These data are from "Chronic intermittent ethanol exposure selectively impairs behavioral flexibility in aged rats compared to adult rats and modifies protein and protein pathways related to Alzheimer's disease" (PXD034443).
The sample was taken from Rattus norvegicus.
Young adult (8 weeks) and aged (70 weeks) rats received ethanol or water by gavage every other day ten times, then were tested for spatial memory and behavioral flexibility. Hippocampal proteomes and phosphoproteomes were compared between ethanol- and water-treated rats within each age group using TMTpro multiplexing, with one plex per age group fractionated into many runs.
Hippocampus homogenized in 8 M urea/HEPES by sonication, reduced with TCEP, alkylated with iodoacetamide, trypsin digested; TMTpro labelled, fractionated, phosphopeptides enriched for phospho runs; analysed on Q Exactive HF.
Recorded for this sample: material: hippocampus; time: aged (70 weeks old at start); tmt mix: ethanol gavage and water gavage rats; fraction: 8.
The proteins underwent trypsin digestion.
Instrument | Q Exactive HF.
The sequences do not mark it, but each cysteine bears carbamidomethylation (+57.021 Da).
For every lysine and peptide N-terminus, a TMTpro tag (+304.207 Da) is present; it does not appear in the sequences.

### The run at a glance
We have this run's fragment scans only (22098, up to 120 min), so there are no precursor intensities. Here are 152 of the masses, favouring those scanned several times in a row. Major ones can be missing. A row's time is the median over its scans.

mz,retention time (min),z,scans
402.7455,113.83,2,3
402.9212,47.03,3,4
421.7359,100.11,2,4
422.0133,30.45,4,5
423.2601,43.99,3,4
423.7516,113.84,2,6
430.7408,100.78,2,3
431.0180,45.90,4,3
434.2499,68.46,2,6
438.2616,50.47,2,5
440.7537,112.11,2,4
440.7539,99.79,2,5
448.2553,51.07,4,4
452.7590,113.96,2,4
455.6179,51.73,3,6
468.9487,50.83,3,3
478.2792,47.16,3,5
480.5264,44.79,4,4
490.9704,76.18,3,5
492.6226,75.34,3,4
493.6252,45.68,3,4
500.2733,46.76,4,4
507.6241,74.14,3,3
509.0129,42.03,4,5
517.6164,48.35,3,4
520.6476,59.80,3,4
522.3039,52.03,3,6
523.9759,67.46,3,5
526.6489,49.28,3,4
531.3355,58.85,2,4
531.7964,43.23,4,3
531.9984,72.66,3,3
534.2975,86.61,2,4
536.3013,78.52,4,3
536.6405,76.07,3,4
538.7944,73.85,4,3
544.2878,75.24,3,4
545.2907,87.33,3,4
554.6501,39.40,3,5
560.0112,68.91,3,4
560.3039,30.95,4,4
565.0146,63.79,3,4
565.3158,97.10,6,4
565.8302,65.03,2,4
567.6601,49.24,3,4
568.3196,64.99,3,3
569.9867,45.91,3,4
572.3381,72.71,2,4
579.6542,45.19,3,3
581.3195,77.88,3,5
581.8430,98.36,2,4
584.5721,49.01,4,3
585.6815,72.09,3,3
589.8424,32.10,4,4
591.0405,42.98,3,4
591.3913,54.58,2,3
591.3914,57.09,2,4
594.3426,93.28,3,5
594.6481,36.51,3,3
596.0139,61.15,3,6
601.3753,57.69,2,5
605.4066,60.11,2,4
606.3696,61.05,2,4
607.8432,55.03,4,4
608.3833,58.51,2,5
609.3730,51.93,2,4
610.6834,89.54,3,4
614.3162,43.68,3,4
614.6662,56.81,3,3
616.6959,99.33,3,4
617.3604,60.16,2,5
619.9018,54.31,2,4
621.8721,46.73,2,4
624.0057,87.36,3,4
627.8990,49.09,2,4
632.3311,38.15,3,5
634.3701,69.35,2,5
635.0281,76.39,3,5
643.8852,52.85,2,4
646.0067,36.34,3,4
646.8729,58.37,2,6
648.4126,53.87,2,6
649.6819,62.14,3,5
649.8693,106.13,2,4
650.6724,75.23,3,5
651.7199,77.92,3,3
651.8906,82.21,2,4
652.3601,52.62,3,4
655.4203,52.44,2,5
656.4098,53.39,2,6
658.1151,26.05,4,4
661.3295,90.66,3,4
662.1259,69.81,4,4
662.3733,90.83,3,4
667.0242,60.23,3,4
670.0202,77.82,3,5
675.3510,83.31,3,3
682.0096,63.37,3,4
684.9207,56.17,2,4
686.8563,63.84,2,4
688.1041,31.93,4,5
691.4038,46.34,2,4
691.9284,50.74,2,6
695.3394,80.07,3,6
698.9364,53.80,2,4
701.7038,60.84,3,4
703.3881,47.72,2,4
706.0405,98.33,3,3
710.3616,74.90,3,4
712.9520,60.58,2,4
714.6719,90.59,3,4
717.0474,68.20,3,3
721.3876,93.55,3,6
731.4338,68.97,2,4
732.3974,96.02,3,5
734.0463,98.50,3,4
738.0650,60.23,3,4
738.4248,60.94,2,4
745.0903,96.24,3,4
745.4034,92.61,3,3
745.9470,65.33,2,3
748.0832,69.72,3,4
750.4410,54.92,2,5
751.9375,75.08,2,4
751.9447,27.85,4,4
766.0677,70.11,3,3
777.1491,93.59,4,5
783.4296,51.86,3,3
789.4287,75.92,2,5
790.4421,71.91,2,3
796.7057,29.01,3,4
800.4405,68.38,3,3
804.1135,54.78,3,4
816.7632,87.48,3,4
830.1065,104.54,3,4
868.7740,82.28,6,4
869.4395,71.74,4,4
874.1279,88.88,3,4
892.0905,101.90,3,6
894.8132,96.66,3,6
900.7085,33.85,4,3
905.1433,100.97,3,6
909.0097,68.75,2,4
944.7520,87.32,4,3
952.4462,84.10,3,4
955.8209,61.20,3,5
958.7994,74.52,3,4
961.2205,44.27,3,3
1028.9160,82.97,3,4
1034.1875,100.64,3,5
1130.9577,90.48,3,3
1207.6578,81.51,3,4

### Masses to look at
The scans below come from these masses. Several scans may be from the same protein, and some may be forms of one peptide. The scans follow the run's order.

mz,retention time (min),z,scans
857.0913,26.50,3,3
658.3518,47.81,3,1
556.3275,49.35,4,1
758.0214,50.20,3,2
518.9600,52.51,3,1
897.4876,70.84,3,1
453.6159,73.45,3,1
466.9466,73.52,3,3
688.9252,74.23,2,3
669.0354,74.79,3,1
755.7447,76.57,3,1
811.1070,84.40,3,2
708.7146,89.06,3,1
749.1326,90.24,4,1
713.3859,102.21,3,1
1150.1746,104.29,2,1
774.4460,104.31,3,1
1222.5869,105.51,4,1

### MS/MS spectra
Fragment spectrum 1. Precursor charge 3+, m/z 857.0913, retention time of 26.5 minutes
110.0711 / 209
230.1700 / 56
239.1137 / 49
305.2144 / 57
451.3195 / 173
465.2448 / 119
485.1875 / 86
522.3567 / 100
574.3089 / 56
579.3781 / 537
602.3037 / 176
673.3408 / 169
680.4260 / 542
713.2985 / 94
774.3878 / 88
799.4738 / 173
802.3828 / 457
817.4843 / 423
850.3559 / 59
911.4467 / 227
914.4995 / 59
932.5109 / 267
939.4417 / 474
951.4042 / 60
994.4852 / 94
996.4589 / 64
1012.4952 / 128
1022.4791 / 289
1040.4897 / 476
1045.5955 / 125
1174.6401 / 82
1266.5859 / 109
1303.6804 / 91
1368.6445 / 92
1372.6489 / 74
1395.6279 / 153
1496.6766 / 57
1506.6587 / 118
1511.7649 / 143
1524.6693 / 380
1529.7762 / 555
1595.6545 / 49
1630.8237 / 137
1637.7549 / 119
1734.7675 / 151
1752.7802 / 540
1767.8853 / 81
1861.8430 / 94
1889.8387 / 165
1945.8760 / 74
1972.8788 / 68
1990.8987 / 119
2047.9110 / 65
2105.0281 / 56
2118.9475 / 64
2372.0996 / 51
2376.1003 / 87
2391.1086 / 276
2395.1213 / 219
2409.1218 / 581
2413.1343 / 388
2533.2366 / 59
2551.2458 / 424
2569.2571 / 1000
Peptide matches:
1. CHAEHTPEEEIDHTGAK 0.99
Explained peaks:
Imm-H 110.0711
internal HT 239.1137
whole tag 305.2144
y1 451.3195
b1 465.2448
internal PEEE 485.1875
y2 522.3567
a2 574.3089
y3 579.3781
b2 602.3037
b3 673.3408
y4 680.4260
internal PEEEID 713.2985
a4 774.3878
y5-18 799.4738
b4 802.3828
y5 817.4843
a5 911.4467
y6-18 914.4995
y6 932.5109
b5 939.4417
a6 1012.4952
b6-18 1022.4791
b6 1040.4897
y7 1045.5955
y8 1174.6401
b8 1266.5859
y9 1303.6804
b9 1395.6279
a10 1496.6766
b10-18 1506.6587
y11-18 1511.7649
b10 1524.6693
y11 1529.7762
y12 1630.8237
b11 1637.7549
b12-18 1734.7675
b12 1752.7802
y13 1767.8853
a13 1861.8430
b13 1889.8387
b14-18 1972.8788
b14 1990.8987
b15 2047.9110
y16 2105.0281
b16 2118.9475
p 2569.2571

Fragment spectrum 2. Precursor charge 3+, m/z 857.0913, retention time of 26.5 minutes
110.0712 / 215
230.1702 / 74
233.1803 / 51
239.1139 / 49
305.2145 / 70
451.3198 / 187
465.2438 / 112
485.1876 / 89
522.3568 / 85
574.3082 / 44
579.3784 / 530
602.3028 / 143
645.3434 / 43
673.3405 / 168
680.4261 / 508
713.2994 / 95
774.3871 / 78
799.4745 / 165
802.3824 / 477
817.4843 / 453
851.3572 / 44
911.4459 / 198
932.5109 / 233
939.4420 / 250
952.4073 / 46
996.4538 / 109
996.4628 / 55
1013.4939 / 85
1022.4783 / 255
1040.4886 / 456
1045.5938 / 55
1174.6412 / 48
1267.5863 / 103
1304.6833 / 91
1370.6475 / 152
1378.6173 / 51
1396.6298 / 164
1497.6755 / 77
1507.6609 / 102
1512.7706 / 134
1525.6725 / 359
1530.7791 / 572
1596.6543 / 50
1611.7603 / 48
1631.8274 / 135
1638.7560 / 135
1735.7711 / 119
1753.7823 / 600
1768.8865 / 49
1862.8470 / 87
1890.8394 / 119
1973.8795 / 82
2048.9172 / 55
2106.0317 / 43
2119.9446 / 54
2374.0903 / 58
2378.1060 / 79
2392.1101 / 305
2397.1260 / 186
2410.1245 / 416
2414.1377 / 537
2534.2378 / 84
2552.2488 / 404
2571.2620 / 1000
Same precursor as scan 1 and at about the same time. Recurring here: scan 1's y1, y2, y3, y4, y5, y6, y7 and y8.
Peptide matches:
1. CHAEHTPEEEIDHTGAK 0.99
Explained peaks:
Imm-H 110.0712
whole tag 305.2145
y1 451.3198
b1 465.2438
internal PEEE 485.1876
y2 522.3568
a2 574.3082
y3 579.3784
b2 602.3028
a3 645.3434
b3 673.3405
y4 680.4261
internal PEEEID 713.2994
a4 774.3871
y5-18 799.4745
b4 802.3824
y5 817.4843
a5 911.4459
y6 932.5109
b5 939.4420
b6-18 1022.4783
b6 1040.4886
y7 1045.5938
y8 1174.6412

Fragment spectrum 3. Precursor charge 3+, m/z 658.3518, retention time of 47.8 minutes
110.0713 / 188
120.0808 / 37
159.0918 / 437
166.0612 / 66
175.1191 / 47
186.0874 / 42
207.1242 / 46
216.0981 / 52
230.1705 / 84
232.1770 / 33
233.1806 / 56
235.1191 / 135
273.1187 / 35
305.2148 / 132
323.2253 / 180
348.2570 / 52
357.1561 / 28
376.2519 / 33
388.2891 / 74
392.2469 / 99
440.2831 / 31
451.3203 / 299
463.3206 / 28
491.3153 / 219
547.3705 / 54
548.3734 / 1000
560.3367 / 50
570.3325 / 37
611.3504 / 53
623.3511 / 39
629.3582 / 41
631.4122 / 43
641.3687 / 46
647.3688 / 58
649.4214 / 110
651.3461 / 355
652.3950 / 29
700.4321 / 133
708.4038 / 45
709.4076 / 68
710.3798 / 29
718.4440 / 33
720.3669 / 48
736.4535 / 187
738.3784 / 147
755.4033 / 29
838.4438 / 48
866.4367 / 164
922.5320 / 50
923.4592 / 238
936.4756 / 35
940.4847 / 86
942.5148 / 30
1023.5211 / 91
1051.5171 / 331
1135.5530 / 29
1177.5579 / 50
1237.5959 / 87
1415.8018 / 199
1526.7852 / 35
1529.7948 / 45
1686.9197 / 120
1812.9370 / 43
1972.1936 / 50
Peptide matches:
1. SVCSQGQWSTPK 0.99
Explained peaks:
Imm-W 159.0918
internal QG 186.0874
internal SQ 216.0981
internal SQG 273.1187
whole tag 305.2148
b1 392.2469
y1 451.3203
a2 463.3206
b2 491.3153
y2 548.3734
a3 623.3511
y3-18 631.4122
y3 649.4214
b3 651.3461
a4 710.3798
y4-18 718.4440
b4-18 720.3669
y4 736.4535
b4 738.3784
a5 838.4438
b5 866.4367
y5 922.5320
b6 923.4592
a7 1023.5211
b7 1051.5171
b8 1237.5959

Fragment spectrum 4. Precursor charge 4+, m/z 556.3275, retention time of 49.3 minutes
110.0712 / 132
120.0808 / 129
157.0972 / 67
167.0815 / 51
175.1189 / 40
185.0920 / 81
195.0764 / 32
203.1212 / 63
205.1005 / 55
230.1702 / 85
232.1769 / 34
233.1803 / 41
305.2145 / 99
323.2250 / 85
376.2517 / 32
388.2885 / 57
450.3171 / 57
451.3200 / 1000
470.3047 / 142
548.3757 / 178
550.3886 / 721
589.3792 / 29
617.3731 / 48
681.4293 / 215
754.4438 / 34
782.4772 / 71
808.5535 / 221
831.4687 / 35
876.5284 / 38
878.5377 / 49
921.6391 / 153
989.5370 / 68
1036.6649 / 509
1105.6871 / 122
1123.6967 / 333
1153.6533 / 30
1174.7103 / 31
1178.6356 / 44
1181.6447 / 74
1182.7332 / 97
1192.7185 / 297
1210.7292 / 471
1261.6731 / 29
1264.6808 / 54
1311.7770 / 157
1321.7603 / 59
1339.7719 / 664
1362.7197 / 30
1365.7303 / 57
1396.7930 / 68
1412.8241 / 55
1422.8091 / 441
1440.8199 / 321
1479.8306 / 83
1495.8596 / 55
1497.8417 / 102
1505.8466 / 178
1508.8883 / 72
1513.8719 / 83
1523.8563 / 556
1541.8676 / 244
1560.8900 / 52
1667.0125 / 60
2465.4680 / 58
Peptide matches:
1. AKLDSSETTMVK 0.99
Explained peaks:
whole tag 305.2145
b1 376.2517
y1 451.3200
y2 550.3886
y3 681.4293
y4 782.4772
b2 808.5535
b3 921.6391
b4 1036.6649
b5-18 1105.6871
b5 1123.6967
a6 1182.7332
b6-18 1192.7185
b6 1210.7292
a7 1311.7770
b7-18 1321.7603
b7 1339.7719
a8 1412.8241
b8-18 1422.8091
b8 1440.8199
a9 1513.8719
b9-18 1523.8563
b9 1541.8676

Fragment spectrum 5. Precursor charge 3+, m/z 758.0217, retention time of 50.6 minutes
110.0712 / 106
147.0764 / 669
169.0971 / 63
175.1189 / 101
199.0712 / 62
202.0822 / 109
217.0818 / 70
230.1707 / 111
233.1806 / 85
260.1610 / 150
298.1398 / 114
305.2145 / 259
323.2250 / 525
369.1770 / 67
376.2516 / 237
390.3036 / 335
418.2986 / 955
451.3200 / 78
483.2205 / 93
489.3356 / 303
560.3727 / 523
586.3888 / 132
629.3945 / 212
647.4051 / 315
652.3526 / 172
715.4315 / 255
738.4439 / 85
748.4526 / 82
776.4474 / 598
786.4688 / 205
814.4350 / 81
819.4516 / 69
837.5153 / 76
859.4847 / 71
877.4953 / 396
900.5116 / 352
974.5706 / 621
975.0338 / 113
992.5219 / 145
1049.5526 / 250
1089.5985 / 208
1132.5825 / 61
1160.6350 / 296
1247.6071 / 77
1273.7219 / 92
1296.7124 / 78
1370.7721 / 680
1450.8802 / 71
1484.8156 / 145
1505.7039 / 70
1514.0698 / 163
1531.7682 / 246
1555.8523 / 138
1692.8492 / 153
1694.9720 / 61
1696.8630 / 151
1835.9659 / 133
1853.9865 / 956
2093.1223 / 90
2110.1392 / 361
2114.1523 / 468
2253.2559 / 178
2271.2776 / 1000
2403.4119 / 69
Peptide matches:
1. ALASETN(deam)GTDSNGSNSSNIQ 0.99
Explained peaks:
y1 147.0764
y2 260.1610
whole tag 305.2145
b1 376.2516
b2 489.3356
b3 560.3727
b4-18 629.3945
b4 647.4051
a5 748.4526
b5 776.4474
b6-18 859.4847
b6 877.4953
b7 992.5219
b8 1049.5526
b9-18 1132.5825
b10-18 1247.6071
b13-18 1505.7039

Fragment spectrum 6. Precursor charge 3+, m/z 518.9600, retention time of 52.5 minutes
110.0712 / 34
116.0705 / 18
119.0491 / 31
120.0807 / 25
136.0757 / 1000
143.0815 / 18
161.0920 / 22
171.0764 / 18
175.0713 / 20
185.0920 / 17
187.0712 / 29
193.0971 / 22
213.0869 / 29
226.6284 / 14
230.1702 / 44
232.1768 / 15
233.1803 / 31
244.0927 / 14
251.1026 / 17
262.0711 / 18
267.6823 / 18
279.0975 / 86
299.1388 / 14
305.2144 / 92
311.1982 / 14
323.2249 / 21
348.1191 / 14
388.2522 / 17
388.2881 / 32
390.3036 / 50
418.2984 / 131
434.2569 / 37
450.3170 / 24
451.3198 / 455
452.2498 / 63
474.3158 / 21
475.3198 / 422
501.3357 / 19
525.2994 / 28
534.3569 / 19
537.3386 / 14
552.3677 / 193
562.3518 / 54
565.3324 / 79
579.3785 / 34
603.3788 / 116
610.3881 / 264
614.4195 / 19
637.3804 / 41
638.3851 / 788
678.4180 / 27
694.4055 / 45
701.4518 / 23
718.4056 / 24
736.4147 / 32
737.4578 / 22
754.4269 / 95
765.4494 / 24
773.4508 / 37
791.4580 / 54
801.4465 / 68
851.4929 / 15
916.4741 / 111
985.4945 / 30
Peptide matches:
1. IGYYDSTK 0.99
Explained peaks:
Imm-Y 136.0757
internal YD-28 251.1026
y2-18^2 267.6823
internal YD 279.0975
whole tag 305.2144
y3-18^2 311.1982
a1 390.3036
b1 418.2984
y1 451.3198
b2 475.3198
y2-18 534.3569
y2 552.3677
a3 610.3881
b3 638.3851
y4-18 736.4147
y4 754.4269
a4 773.4508
b4 801.4465
b5 916.4741
b6-18 985.4945

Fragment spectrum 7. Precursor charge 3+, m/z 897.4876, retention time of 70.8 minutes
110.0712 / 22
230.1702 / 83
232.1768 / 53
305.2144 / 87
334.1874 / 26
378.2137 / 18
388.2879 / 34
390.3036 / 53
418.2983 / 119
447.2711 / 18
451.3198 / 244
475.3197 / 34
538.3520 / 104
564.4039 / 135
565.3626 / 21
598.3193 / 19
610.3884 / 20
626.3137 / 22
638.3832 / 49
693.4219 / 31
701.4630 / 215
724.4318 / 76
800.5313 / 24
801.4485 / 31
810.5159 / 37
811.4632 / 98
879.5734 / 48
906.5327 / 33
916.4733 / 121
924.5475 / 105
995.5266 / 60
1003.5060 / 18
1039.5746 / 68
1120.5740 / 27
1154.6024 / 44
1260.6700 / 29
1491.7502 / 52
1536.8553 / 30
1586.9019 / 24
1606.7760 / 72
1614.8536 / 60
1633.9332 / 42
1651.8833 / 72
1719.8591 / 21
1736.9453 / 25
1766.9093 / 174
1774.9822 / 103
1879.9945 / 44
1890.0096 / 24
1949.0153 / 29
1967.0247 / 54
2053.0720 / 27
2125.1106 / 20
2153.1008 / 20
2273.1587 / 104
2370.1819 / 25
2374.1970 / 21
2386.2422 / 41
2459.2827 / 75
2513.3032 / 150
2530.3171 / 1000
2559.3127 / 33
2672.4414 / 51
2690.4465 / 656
Against scan 6, the neutral mass is about 1135.58 Da heavier. The peaks in common include that scan's b1, b2, b3, b4, b5 and y1. Shifted by that mass: that scan's y4 to 1890.0096 (y11 here).
Peptide matches:
1. IGYYDSTKDDLSWSK 0.99
Explained peaks:
whole tag 305.2144
a1 390.3036
b1 418.2983
y1 451.3198
b2 475.3197
y2 538.3520
a3 610.3884
b3 638.3832
y3 724.4318
b4 801.4485
y4 811.4632
y5-18 906.5327
b5 916.4733
y5 924.5475
b6 1003.5060
y6 1039.5746
b14^2 1120.5740
y7 1154.6024
b8 1536.8553
y8 1586.9019
b9 1651.8833
b10 1766.9093
y10 1774.9822
b11 1879.9945
y11 1890.0096
b12-18 1949.0153
b12 1967.0247
y12 2053.0720
a13 2125.1106
b13 2153.1008
y14 2273.1587
p 2690.4465

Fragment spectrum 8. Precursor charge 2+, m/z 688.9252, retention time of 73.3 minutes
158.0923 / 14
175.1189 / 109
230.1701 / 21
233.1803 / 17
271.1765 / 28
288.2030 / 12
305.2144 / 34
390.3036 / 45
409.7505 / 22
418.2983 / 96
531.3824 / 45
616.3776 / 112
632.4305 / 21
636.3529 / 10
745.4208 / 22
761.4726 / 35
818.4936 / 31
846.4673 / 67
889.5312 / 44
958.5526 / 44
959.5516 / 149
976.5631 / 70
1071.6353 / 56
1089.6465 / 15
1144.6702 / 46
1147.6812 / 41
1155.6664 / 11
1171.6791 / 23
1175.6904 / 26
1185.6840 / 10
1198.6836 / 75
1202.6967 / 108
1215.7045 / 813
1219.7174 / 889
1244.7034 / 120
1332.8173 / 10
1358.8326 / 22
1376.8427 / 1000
Peptide matches:
1. IITEGASILR 0.99
Explained peaks:
y1-17 158.0923
y1 175.1189
y2-17 271.1765
y2 288.2030
whole tag 305.2144
a1 390.3036
b1 418.2983
b2 531.3824
y6 616.3776
b3 632.4305
y7 745.4208
b4 761.4726
b5 818.4936
y8 846.4673
b6 889.5312
b7-18 958.5526
y9 959.5516
b7 976.5631
b8-18 1071.6353
b8 1089.6465
p 1376.8427

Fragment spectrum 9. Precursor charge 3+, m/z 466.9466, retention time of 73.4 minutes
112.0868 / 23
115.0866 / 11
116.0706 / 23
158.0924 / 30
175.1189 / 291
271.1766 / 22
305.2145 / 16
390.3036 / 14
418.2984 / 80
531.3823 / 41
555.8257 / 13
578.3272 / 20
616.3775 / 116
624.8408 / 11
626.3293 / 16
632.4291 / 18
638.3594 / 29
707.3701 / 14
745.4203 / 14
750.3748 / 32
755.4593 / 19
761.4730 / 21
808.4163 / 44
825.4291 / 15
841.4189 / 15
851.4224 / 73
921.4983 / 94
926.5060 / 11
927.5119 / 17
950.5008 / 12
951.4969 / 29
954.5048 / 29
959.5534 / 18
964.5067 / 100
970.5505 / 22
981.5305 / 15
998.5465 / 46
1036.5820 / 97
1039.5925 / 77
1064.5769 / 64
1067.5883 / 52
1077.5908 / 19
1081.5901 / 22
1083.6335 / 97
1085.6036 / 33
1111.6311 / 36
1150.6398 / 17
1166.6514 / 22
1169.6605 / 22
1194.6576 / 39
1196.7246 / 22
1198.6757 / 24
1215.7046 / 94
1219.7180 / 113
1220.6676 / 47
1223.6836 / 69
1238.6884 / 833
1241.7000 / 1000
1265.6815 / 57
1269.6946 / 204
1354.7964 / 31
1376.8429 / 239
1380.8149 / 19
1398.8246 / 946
Compared with scan 8, the neutral mass is about 21.98 Da heavier. Shared peaks include that scan's b1, b2, b3, y1 and y6. Shifted by that mass: that scan's b7 to 998.5465, b8 to 1111.6311, y9 to 981.5305.
Peptide matches:
1. IITEGASILR plus a sodium ion in place of a proton (+21.982 Da), site not determined 0.90
Explained peaks:
Imm-R-17 112.0868
y1-17 158.0924
y1 175.1189
y2-17 271.1766
whole tag 305.2145
a1 390.3036
b1 418.2984
b2 531.3823
y6 616.3775
b3 632.4291
y7-17 750.3748
y8-17 851.4224
y9-17 964.5067
a7 970.5505
y9 981.5305
b7 998.5465
a8 1083.6335
b8 1111.6311
p 1398.8246

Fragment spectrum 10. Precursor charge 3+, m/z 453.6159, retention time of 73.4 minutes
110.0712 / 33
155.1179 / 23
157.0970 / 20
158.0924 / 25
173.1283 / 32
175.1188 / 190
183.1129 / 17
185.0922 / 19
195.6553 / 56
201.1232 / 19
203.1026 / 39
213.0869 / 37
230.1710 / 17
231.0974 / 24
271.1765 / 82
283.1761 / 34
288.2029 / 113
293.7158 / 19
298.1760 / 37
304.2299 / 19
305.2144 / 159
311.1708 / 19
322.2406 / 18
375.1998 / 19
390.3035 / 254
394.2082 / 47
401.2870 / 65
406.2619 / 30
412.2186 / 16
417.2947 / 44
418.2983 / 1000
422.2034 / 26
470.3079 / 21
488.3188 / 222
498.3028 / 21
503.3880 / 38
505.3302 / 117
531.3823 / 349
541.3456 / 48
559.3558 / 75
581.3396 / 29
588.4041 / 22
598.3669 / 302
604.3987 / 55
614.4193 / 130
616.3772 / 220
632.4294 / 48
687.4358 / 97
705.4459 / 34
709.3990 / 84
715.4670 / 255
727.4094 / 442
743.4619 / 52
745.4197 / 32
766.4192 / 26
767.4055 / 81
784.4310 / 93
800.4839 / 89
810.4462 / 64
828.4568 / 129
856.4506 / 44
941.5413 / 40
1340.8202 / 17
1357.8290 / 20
Against scan 8, the neutral mass is about 18.01 Da lighter. Shared peaks include that scan's b1, b2, b3, y1, y2 and y6. Moved by the same mass: scan 8's b4 to 743.4619, b5 to 800.4839, y7 to 727.4094, y8 to 828.4568, y9 to 941.5413.
Peptide matches:
1. IITE(-h2o)GASILR 0.80
2. IIT(-h2o)EGASILR 0.05
3. anything else 0.15
Explained peaks (best match):
y1-17 158.0924
internal SI-28 173.1283
y1 175.1188
internal SI-18 183.1129
internal TE(-h2o)-28 185.0922
internal SI 201.1232
internal TE(-h2o) 213.0869
y2-17 271.1765
y2 288.2029
whole tag 305.2144
a1 390.3035
y3 401.2870
b1 418.2983
y4-18 470.3079
y4 488.3188
a2 503.3880
b2 531.3823
y5-18 541.3456
y5 559.3558
y6-18 598.3669
b3-18 614.4193
y6 616.3772
b3 632.4294
y7-18 709.3990
a4 715.4670
y7 727.4094
b4 743.4619
b5 800.4839
y8-18 810.4462
y8 828.4568
y9 941.5413

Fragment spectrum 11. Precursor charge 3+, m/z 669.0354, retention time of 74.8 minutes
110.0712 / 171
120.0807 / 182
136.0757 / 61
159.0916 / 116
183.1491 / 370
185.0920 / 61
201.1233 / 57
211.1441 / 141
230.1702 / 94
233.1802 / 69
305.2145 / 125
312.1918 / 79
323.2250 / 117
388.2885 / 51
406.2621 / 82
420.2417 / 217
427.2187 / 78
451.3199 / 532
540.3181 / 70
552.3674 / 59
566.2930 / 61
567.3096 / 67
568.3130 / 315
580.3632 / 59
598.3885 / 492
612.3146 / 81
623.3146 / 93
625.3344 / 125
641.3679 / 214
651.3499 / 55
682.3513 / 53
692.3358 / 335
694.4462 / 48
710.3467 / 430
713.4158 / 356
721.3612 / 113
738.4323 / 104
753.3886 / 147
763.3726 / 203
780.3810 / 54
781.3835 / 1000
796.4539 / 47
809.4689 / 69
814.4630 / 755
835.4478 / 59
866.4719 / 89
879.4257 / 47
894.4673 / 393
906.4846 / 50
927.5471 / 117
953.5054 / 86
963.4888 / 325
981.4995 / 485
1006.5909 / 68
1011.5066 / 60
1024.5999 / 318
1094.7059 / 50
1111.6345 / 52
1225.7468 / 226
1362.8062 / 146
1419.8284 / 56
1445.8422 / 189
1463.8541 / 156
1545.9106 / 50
Peptide matches:
1. TCGSALSPITDFK 0.99
Explained peaks:
Imm-F 120.0807
internal PI-28 183.1491
internal SP 185.0920
internal LS 201.1233
internal PI 211.1441
whole tag 305.2145
internal PIT 312.1918
b1 406.2621
internal PITD 427.2187
y1 451.3199
b2 566.2930
y2 598.3885
b3 623.3146
a4 682.3513
b4-18 692.3358
b4 710.3467
y3 713.4158
a5 753.3886
b5-18 763.3726
b5 781.3835
y4-18 796.4539
y4 814.4630
a6 866.4719
b6 894.4673
y5 927.5471
a7 953.5054
b7-18 963.4888
b7 981.4995
y6-18 1006.5909
y6 1024.5999
y7 1111.6345

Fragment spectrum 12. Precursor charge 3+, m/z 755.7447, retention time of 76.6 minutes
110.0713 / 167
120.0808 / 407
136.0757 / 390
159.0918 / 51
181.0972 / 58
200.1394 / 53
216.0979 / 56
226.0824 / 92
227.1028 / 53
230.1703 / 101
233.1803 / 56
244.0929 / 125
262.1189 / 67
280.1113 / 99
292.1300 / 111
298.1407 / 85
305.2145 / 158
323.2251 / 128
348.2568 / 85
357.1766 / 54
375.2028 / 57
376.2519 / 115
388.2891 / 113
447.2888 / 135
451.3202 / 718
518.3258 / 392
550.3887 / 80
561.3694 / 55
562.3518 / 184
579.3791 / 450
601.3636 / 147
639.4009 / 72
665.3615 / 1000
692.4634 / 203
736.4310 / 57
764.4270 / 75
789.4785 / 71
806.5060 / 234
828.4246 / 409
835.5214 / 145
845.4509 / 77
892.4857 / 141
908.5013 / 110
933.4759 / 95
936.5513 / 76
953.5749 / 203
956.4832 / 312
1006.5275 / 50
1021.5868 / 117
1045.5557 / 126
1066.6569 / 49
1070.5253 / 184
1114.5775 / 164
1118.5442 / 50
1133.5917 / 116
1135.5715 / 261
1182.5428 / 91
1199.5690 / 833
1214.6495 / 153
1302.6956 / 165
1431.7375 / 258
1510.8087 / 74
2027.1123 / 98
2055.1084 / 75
Peptide matches:
1. AAAM(ox)YQNELFNLQK 0.99
Explained peaks:
Imm-F 120.0808
Imm-Y 136.0757
internal NE-28 216.0979
internal NE-18 226.0824
internal NE 244.0929
internal FN 262.1189
internal YQ 292.1300
whole tag 305.2145
a1 348.2568
internal NEL 357.1766
internal LFN 375.2028
b1 376.2519
b2 447.2888
y1 451.3202
b3 518.3258
y2-18 561.3694
y2-17 562.3518
y2 579.3791
b4-64 601.3636
b4 665.3615
y3 692.4634
b5-64 764.4270
y4-17 789.4785
y4 806.5060
b5 828.4246
b6-64 892.4857
y5-17 936.5513
y5 953.5749
b6 956.4832
b7-64 1006.5275
y6 1066.6569
b7 1070.5253
b8-64 1135.5715
b8-17 1182.5428
b8 1199.5690

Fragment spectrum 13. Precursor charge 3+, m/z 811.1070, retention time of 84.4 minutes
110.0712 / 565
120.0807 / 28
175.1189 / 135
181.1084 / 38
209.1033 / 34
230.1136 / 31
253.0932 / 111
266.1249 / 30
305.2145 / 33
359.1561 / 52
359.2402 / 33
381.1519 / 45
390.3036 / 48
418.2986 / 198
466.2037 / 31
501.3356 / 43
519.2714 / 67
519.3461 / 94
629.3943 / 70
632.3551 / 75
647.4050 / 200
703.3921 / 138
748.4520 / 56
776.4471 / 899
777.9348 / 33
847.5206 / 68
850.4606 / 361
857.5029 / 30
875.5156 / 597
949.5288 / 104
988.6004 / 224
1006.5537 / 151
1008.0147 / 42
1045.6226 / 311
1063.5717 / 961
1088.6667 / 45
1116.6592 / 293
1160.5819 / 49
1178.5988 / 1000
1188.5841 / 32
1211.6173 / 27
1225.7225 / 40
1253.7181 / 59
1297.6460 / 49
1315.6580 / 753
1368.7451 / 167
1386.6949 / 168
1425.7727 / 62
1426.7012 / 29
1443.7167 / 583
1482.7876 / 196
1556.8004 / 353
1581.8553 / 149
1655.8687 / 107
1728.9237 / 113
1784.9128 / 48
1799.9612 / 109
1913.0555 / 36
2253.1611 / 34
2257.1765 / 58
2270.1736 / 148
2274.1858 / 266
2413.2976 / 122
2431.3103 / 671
Peptide matches:
1. ITQEVLGAHDGGVFALCALR 0.99
Explained peaks:
Imm-H 110.0712
Imm-F 120.0807
y1 175.1189
internal AH-28 181.1084
internal AH 209.1033
internal TQ 230.1136
internal HD 253.0932
internal GAH 266.1249
whole tag 305.2145
internal TQE 359.1561
y3 359.2402
internal GAHD 381.1519
a1 390.3036
b1 418.2986
b2-18 501.3356
y4 519.2714
b2 519.3461
b3-18 629.3943
y5 632.3551
b3 647.4050
y6 703.3921
a4 748.4520
b4 776.4471
a5 847.5206
y7 850.4606
b5-18 857.5029
b5 875.5156
y8 949.5288
b6 988.6004
y9 1006.5537
b7 1045.6226
y10 1063.5717
a8 1088.6667
b8 1116.6592
y11-18 1160.5819
y11 1178.5988
a9 1225.7225
b9 1253.7181
y12-18 1297.6460
y12 1315.6580
b10 1368.7451
y13 1386.6949
b11 1425.7727
y14-17 1426.7012
y14 1443.7167
b12 1482.7876
y15 1556.8004
b13 1581.8553
y16 1655.8687
b14 1728.9237
y17 1784.9128
b15 1799.9612
b16 1913.0555
p 2431.3103

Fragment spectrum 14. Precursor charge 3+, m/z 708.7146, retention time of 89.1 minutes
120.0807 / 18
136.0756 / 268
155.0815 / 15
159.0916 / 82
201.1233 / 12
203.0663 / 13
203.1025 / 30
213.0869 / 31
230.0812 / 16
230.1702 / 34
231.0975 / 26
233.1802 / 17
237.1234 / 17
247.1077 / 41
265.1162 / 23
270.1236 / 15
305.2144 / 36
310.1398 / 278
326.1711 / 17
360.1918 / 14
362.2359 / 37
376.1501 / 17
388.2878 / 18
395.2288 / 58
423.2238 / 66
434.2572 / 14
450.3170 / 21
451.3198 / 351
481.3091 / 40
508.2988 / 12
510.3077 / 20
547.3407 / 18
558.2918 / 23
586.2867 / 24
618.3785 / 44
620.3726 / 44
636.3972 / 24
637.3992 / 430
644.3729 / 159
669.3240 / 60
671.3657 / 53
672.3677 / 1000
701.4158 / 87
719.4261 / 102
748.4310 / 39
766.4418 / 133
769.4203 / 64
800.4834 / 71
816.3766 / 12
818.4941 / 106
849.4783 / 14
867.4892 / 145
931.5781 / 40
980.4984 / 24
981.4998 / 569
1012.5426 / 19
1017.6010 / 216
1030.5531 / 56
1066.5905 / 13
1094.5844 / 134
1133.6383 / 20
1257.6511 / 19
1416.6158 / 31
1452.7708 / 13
Peptide matches:
1. GFYPPDIYTEWK 0.99
Explained peaks:
Imm-F 120.0807
Imm-Y 136.0756
Imm-W 159.0916
internal TE-28 203.1025
internal PD 213.0869
internal TE 231.0975
internal YT-28 237.1234
internal YT-18 247.1077
internal YT 265.1162
whole tag 305.2144
internal PPD 310.1398
internal PDI 326.1711
b1 362.2359
internal PPDI 423.2238
y1 451.3198
a2 481.3091
internal PPDIY 586.2867
y2-17 620.3726
y2 637.3992
a3 644.3729
b3 672.3677
y3-18 748.4310
y3 766.4418
b4 769.4203
y4-18 849.4783
y4 867.4892
b6 981.4998
y5-18 1012.5426
y5 1030.5531
a7 1066.5905
b7 1094.5844
b8 1257.6511
y9 1452.7708

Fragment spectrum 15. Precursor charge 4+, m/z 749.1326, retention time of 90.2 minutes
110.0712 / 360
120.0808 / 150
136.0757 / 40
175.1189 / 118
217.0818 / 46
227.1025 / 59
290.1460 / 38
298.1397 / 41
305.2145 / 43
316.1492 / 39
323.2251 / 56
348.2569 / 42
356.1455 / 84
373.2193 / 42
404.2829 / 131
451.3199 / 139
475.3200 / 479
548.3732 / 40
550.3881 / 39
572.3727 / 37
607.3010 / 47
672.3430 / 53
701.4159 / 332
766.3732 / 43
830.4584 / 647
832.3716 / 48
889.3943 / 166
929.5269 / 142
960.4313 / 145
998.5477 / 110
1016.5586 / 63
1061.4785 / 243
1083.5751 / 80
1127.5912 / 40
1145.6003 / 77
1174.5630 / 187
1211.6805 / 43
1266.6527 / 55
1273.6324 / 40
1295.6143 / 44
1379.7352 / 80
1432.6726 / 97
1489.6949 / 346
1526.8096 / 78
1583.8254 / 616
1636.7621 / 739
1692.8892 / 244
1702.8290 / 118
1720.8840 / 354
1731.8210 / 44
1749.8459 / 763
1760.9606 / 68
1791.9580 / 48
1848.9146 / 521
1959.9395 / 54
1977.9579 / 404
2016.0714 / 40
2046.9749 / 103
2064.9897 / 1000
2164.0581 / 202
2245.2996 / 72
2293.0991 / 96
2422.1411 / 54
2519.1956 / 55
Peptide matches: no reliable match

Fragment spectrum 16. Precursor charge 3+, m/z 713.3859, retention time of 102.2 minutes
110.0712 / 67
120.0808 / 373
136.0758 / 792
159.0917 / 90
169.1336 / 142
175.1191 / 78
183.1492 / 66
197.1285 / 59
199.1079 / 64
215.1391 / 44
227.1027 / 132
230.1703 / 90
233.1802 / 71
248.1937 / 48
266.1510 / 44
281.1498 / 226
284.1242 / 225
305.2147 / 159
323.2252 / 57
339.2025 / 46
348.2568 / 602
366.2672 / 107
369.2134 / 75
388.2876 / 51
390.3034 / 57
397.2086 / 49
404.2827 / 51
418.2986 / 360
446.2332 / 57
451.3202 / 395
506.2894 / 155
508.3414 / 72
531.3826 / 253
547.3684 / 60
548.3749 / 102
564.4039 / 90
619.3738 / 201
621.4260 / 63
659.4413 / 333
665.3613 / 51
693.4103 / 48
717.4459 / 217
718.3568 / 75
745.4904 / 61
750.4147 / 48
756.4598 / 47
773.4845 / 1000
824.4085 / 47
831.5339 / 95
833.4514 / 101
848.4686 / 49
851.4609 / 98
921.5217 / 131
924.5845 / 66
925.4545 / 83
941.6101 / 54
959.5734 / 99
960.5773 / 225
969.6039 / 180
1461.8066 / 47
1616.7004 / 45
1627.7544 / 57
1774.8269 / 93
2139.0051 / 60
Peptide matches:
1. ILQNPVSSGFNPEGIYV 0.90
Explained peaks:
Imm-F 120.0808
Imm-Y 136.0758
internal PV-28 169.1336
internal PV 197.1285
internal PE-28 199.1079
internal PE 227.1027
y2 281.1498
internal PEG 284.1242
whole tag 305.2147
a1 390.3034
internal PEGI 397.2086
b1 418.2986
b2 531.3826
b3 659.4413
a4 745.4904
b4-17 756.4598
b4 773.4845
a6 941.6101
b6 969.6039
b11 1461.8066

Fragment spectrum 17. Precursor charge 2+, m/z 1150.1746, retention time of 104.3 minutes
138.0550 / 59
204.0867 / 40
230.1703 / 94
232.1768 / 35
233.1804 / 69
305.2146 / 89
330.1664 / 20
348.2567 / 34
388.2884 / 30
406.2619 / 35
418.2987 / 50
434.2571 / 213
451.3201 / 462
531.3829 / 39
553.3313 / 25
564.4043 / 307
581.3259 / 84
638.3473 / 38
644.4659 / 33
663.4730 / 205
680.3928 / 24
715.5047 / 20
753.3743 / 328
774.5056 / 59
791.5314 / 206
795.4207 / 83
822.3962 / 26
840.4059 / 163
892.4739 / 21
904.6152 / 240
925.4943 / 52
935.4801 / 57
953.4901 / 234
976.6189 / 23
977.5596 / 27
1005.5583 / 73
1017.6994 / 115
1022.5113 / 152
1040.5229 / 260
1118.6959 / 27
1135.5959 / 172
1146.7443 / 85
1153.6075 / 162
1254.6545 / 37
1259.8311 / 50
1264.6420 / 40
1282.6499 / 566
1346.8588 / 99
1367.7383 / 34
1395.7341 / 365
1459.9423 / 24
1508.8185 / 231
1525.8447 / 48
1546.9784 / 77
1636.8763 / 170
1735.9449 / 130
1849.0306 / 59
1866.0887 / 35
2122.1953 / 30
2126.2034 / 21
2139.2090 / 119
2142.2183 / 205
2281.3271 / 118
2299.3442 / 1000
Peptide matches:
1. EFGDSLSLEILQVIK 0.99
Explained peaks:
whole tag 305.2146
internal SLE 330.1664
a1 406.2619
b1 434.2571
y1 451.3201
a2 553.3313
y2 564.4043
b2 581.3259
b3 638.3473
y3 663.4730
b4 753.3743
y4-17 774.5056
y4 791.5314
b5-18 822.3962
b5 840.4059
y5 904.6152
a6 925.4943
b6-18 935.4801
b6 953.4901
y6 1017.6994
b7-18 1022.5113
b7 1040.5229
b8-18 1135.5959
y7 1146.7443
b8 1153.6075
a9 1254.6545
y8 1259.8311
b9-18 1264.6420
b9 1282.6499
y9 1346.8588
a10 1367.7383
b10 1395.7341
y10 1459.9423
b11 1508.8185
y11 1546.9784
b12 1636.8763
b13 1735.9449
b14 1849.0306
y14 1866.0887
p 2299.3442

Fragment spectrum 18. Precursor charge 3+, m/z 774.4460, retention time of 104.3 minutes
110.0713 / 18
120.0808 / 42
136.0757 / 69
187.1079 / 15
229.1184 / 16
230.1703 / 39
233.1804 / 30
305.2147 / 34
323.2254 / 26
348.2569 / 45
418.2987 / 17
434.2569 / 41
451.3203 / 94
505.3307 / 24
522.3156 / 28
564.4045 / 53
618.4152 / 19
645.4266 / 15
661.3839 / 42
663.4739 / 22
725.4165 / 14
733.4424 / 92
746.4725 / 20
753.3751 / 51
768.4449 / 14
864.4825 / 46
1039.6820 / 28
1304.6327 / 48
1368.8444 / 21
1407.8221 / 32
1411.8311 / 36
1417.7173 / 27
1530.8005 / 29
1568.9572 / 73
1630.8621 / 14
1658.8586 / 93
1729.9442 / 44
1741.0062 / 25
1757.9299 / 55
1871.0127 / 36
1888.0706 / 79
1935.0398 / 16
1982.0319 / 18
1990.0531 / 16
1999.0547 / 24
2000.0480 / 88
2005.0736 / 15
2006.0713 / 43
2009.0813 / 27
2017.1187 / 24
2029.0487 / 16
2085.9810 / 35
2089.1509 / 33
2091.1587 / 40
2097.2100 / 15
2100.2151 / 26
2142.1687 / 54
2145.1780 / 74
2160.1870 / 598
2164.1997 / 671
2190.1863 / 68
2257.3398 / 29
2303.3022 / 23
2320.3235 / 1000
Compared with scan 17, this peptide measures about 21.98 Da heavier. Shared peaks include scan 17's b1, b4, y1, y2 and y3. Shifted by that mass: that scan's b9 to 1304.6327, b10 to 1417.7173, b11 to 1530.8005, b12 to 1658.8586, b13 to 1757.9299.
Peptide matches:
1. EFGDSLSLEILQVIK, carrying a sodium ion in place of a proton (+21.982 Da) at an undetermined site 0.90
Explained peaks:
Imm-F 120.0808
whole tag 305.2147
b1 434.2569
y1 451.3203
y2 564.4045
y3 663.4739
b4 753.3751
p-18^3 768.4449
b9 1304.6327
y9 1368.8444
b10 1417.7173
b11 1530.8005
y11 1568.9572
a12 1630.8621
b12 1658.8586
a13 1729.9442
y13 1741.0062
b13 1757.9299
b14 1871.0127
y14 1888.0706

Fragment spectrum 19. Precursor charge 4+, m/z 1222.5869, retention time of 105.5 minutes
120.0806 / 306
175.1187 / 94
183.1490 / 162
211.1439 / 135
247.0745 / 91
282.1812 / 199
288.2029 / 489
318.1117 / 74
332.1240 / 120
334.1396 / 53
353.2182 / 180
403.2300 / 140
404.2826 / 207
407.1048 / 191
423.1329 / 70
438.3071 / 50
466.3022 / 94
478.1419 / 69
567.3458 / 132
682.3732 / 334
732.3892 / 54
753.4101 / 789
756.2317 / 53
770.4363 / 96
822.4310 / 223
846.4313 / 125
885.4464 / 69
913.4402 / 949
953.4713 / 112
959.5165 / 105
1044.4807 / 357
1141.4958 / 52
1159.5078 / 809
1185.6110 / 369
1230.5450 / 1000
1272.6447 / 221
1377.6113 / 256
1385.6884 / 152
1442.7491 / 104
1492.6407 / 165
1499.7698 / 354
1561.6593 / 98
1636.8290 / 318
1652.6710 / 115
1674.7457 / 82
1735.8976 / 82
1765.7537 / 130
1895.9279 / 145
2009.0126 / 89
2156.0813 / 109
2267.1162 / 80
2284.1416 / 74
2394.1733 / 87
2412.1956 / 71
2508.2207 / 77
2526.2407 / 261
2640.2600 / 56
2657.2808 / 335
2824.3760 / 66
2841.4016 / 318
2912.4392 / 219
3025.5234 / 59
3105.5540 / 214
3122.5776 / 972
Peptide matches:
1. VYDACMDAFDCLPLAALMNQQFLCVHGGLSPEINTLDDIR 0.99
Explained peaks:
Imm-F 120.0806
y1 175.1187
internal LP-28 183.1490
internal LP 211.1439
internal MD 247.0745
internal PLA 282.1812
y2 288.2029
internal MDA 318.1117
internal DAF 334.1396
internal PLAA 353.2182
y3 403.2300
b1 404.2826
internal CMD 407.1048
internal FDC 423.1329
internal PLAAL 466.3022
internal DACM 478.1419
b2 567.3458
b3 682.3732
y6 732.3892
b4 753.4101
y7 846.4313
a5 885.4464
b5 913.4402
y8 959.5165
b6 1044.4807
b7-18 1141.4958
b7 1159.5078
y10 1185.6110
b8 1230.5450
y11 1272.6447
b9 1377.6113
y24^2 1385.6884
y13 1442.7491
b10 1492.6407
y14 1499.7698
y15 1636.8290
b11 1652.6710
y16 1735.8976
b12 1765.7537
y17 1895.9279
y18 2009.0126
y19 2156.0813
y20-17 2267.1162
y20 2284.1416
y21-18 2394.1733
y21 2412.1956
y22-18 2508.2207
y22 2526.2407
y23-17 2640.2600
y23 2657.2808
y25-17 2824.3760
y25 2841.4016
y26 2912.4392
y27 3025.5234
y28-17 3105.5540
y28 3122.5776

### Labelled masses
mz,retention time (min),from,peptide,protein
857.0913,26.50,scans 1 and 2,CHAEHTPEEEIDHTGAK,Hspa4l
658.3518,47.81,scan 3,SVCSQGQWSTPK,Gabbr1
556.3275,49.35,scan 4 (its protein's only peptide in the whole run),AKLDSSETTMVK,Sae1 (rests on one peptide)
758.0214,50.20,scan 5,ALASETN(deam)GTDSNGSNSSNIQ,Ppp3ca
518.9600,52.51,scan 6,IGYYDSTK,Gabbr1
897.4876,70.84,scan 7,IGYYDSTKDDLSWSK,Gabbr1
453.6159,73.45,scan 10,IITE(-h2o)GASILR (site uncertain),Ppp3ca
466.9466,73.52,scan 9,"IITEGASILR and a sodium ion in place of a proton (+21.982 Da), position not fixed by the fragments",Ppp3ca
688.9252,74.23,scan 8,IITEGASILR,Ppp3ca
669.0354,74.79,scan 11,TCGSALSPITDFK,Dpp6
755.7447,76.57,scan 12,AAAM(ox)YQNELFNLQK,Iqgap2
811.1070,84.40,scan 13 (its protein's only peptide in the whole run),ITQEVLGAHDGGVFALCALR,Eml2 (rests on one peptide)
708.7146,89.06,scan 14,GFYPPDIYTEWK,Igg-2a
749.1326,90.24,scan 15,not assigned,-
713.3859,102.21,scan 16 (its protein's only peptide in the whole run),ILQNPVSSGFNPEGIYV,Rassf8 (rests on one peptide)
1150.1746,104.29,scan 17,EFGDSLSLEILQVIK,Srp68
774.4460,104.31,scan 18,EFGDSLSLEILQVIK + a sodium ion in place of a proton (+21.982 Da) (site open),Srp68
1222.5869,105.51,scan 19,VYDACMDAFDCLPLAALMNQQFLCVHGGLSPEINTLDDIR,Ppp3ca

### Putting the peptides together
- Scans 3, 6 and 7: 3 peptides of Gamma-aminobutyric acid type B receptor subunit 1 (Gabbr1, Q9Z0U4). These scans cover residues 142-153 and 549-563 of its 960 residues.
- Scans 5, 8, 9, 10 and 19: 3 peptides of Protein phosphatase 3 catalytic subunit alpha (Ppp3ca, P63329). These scans cover residues 64-73, 174-213 and 502-521 of its 521 residues.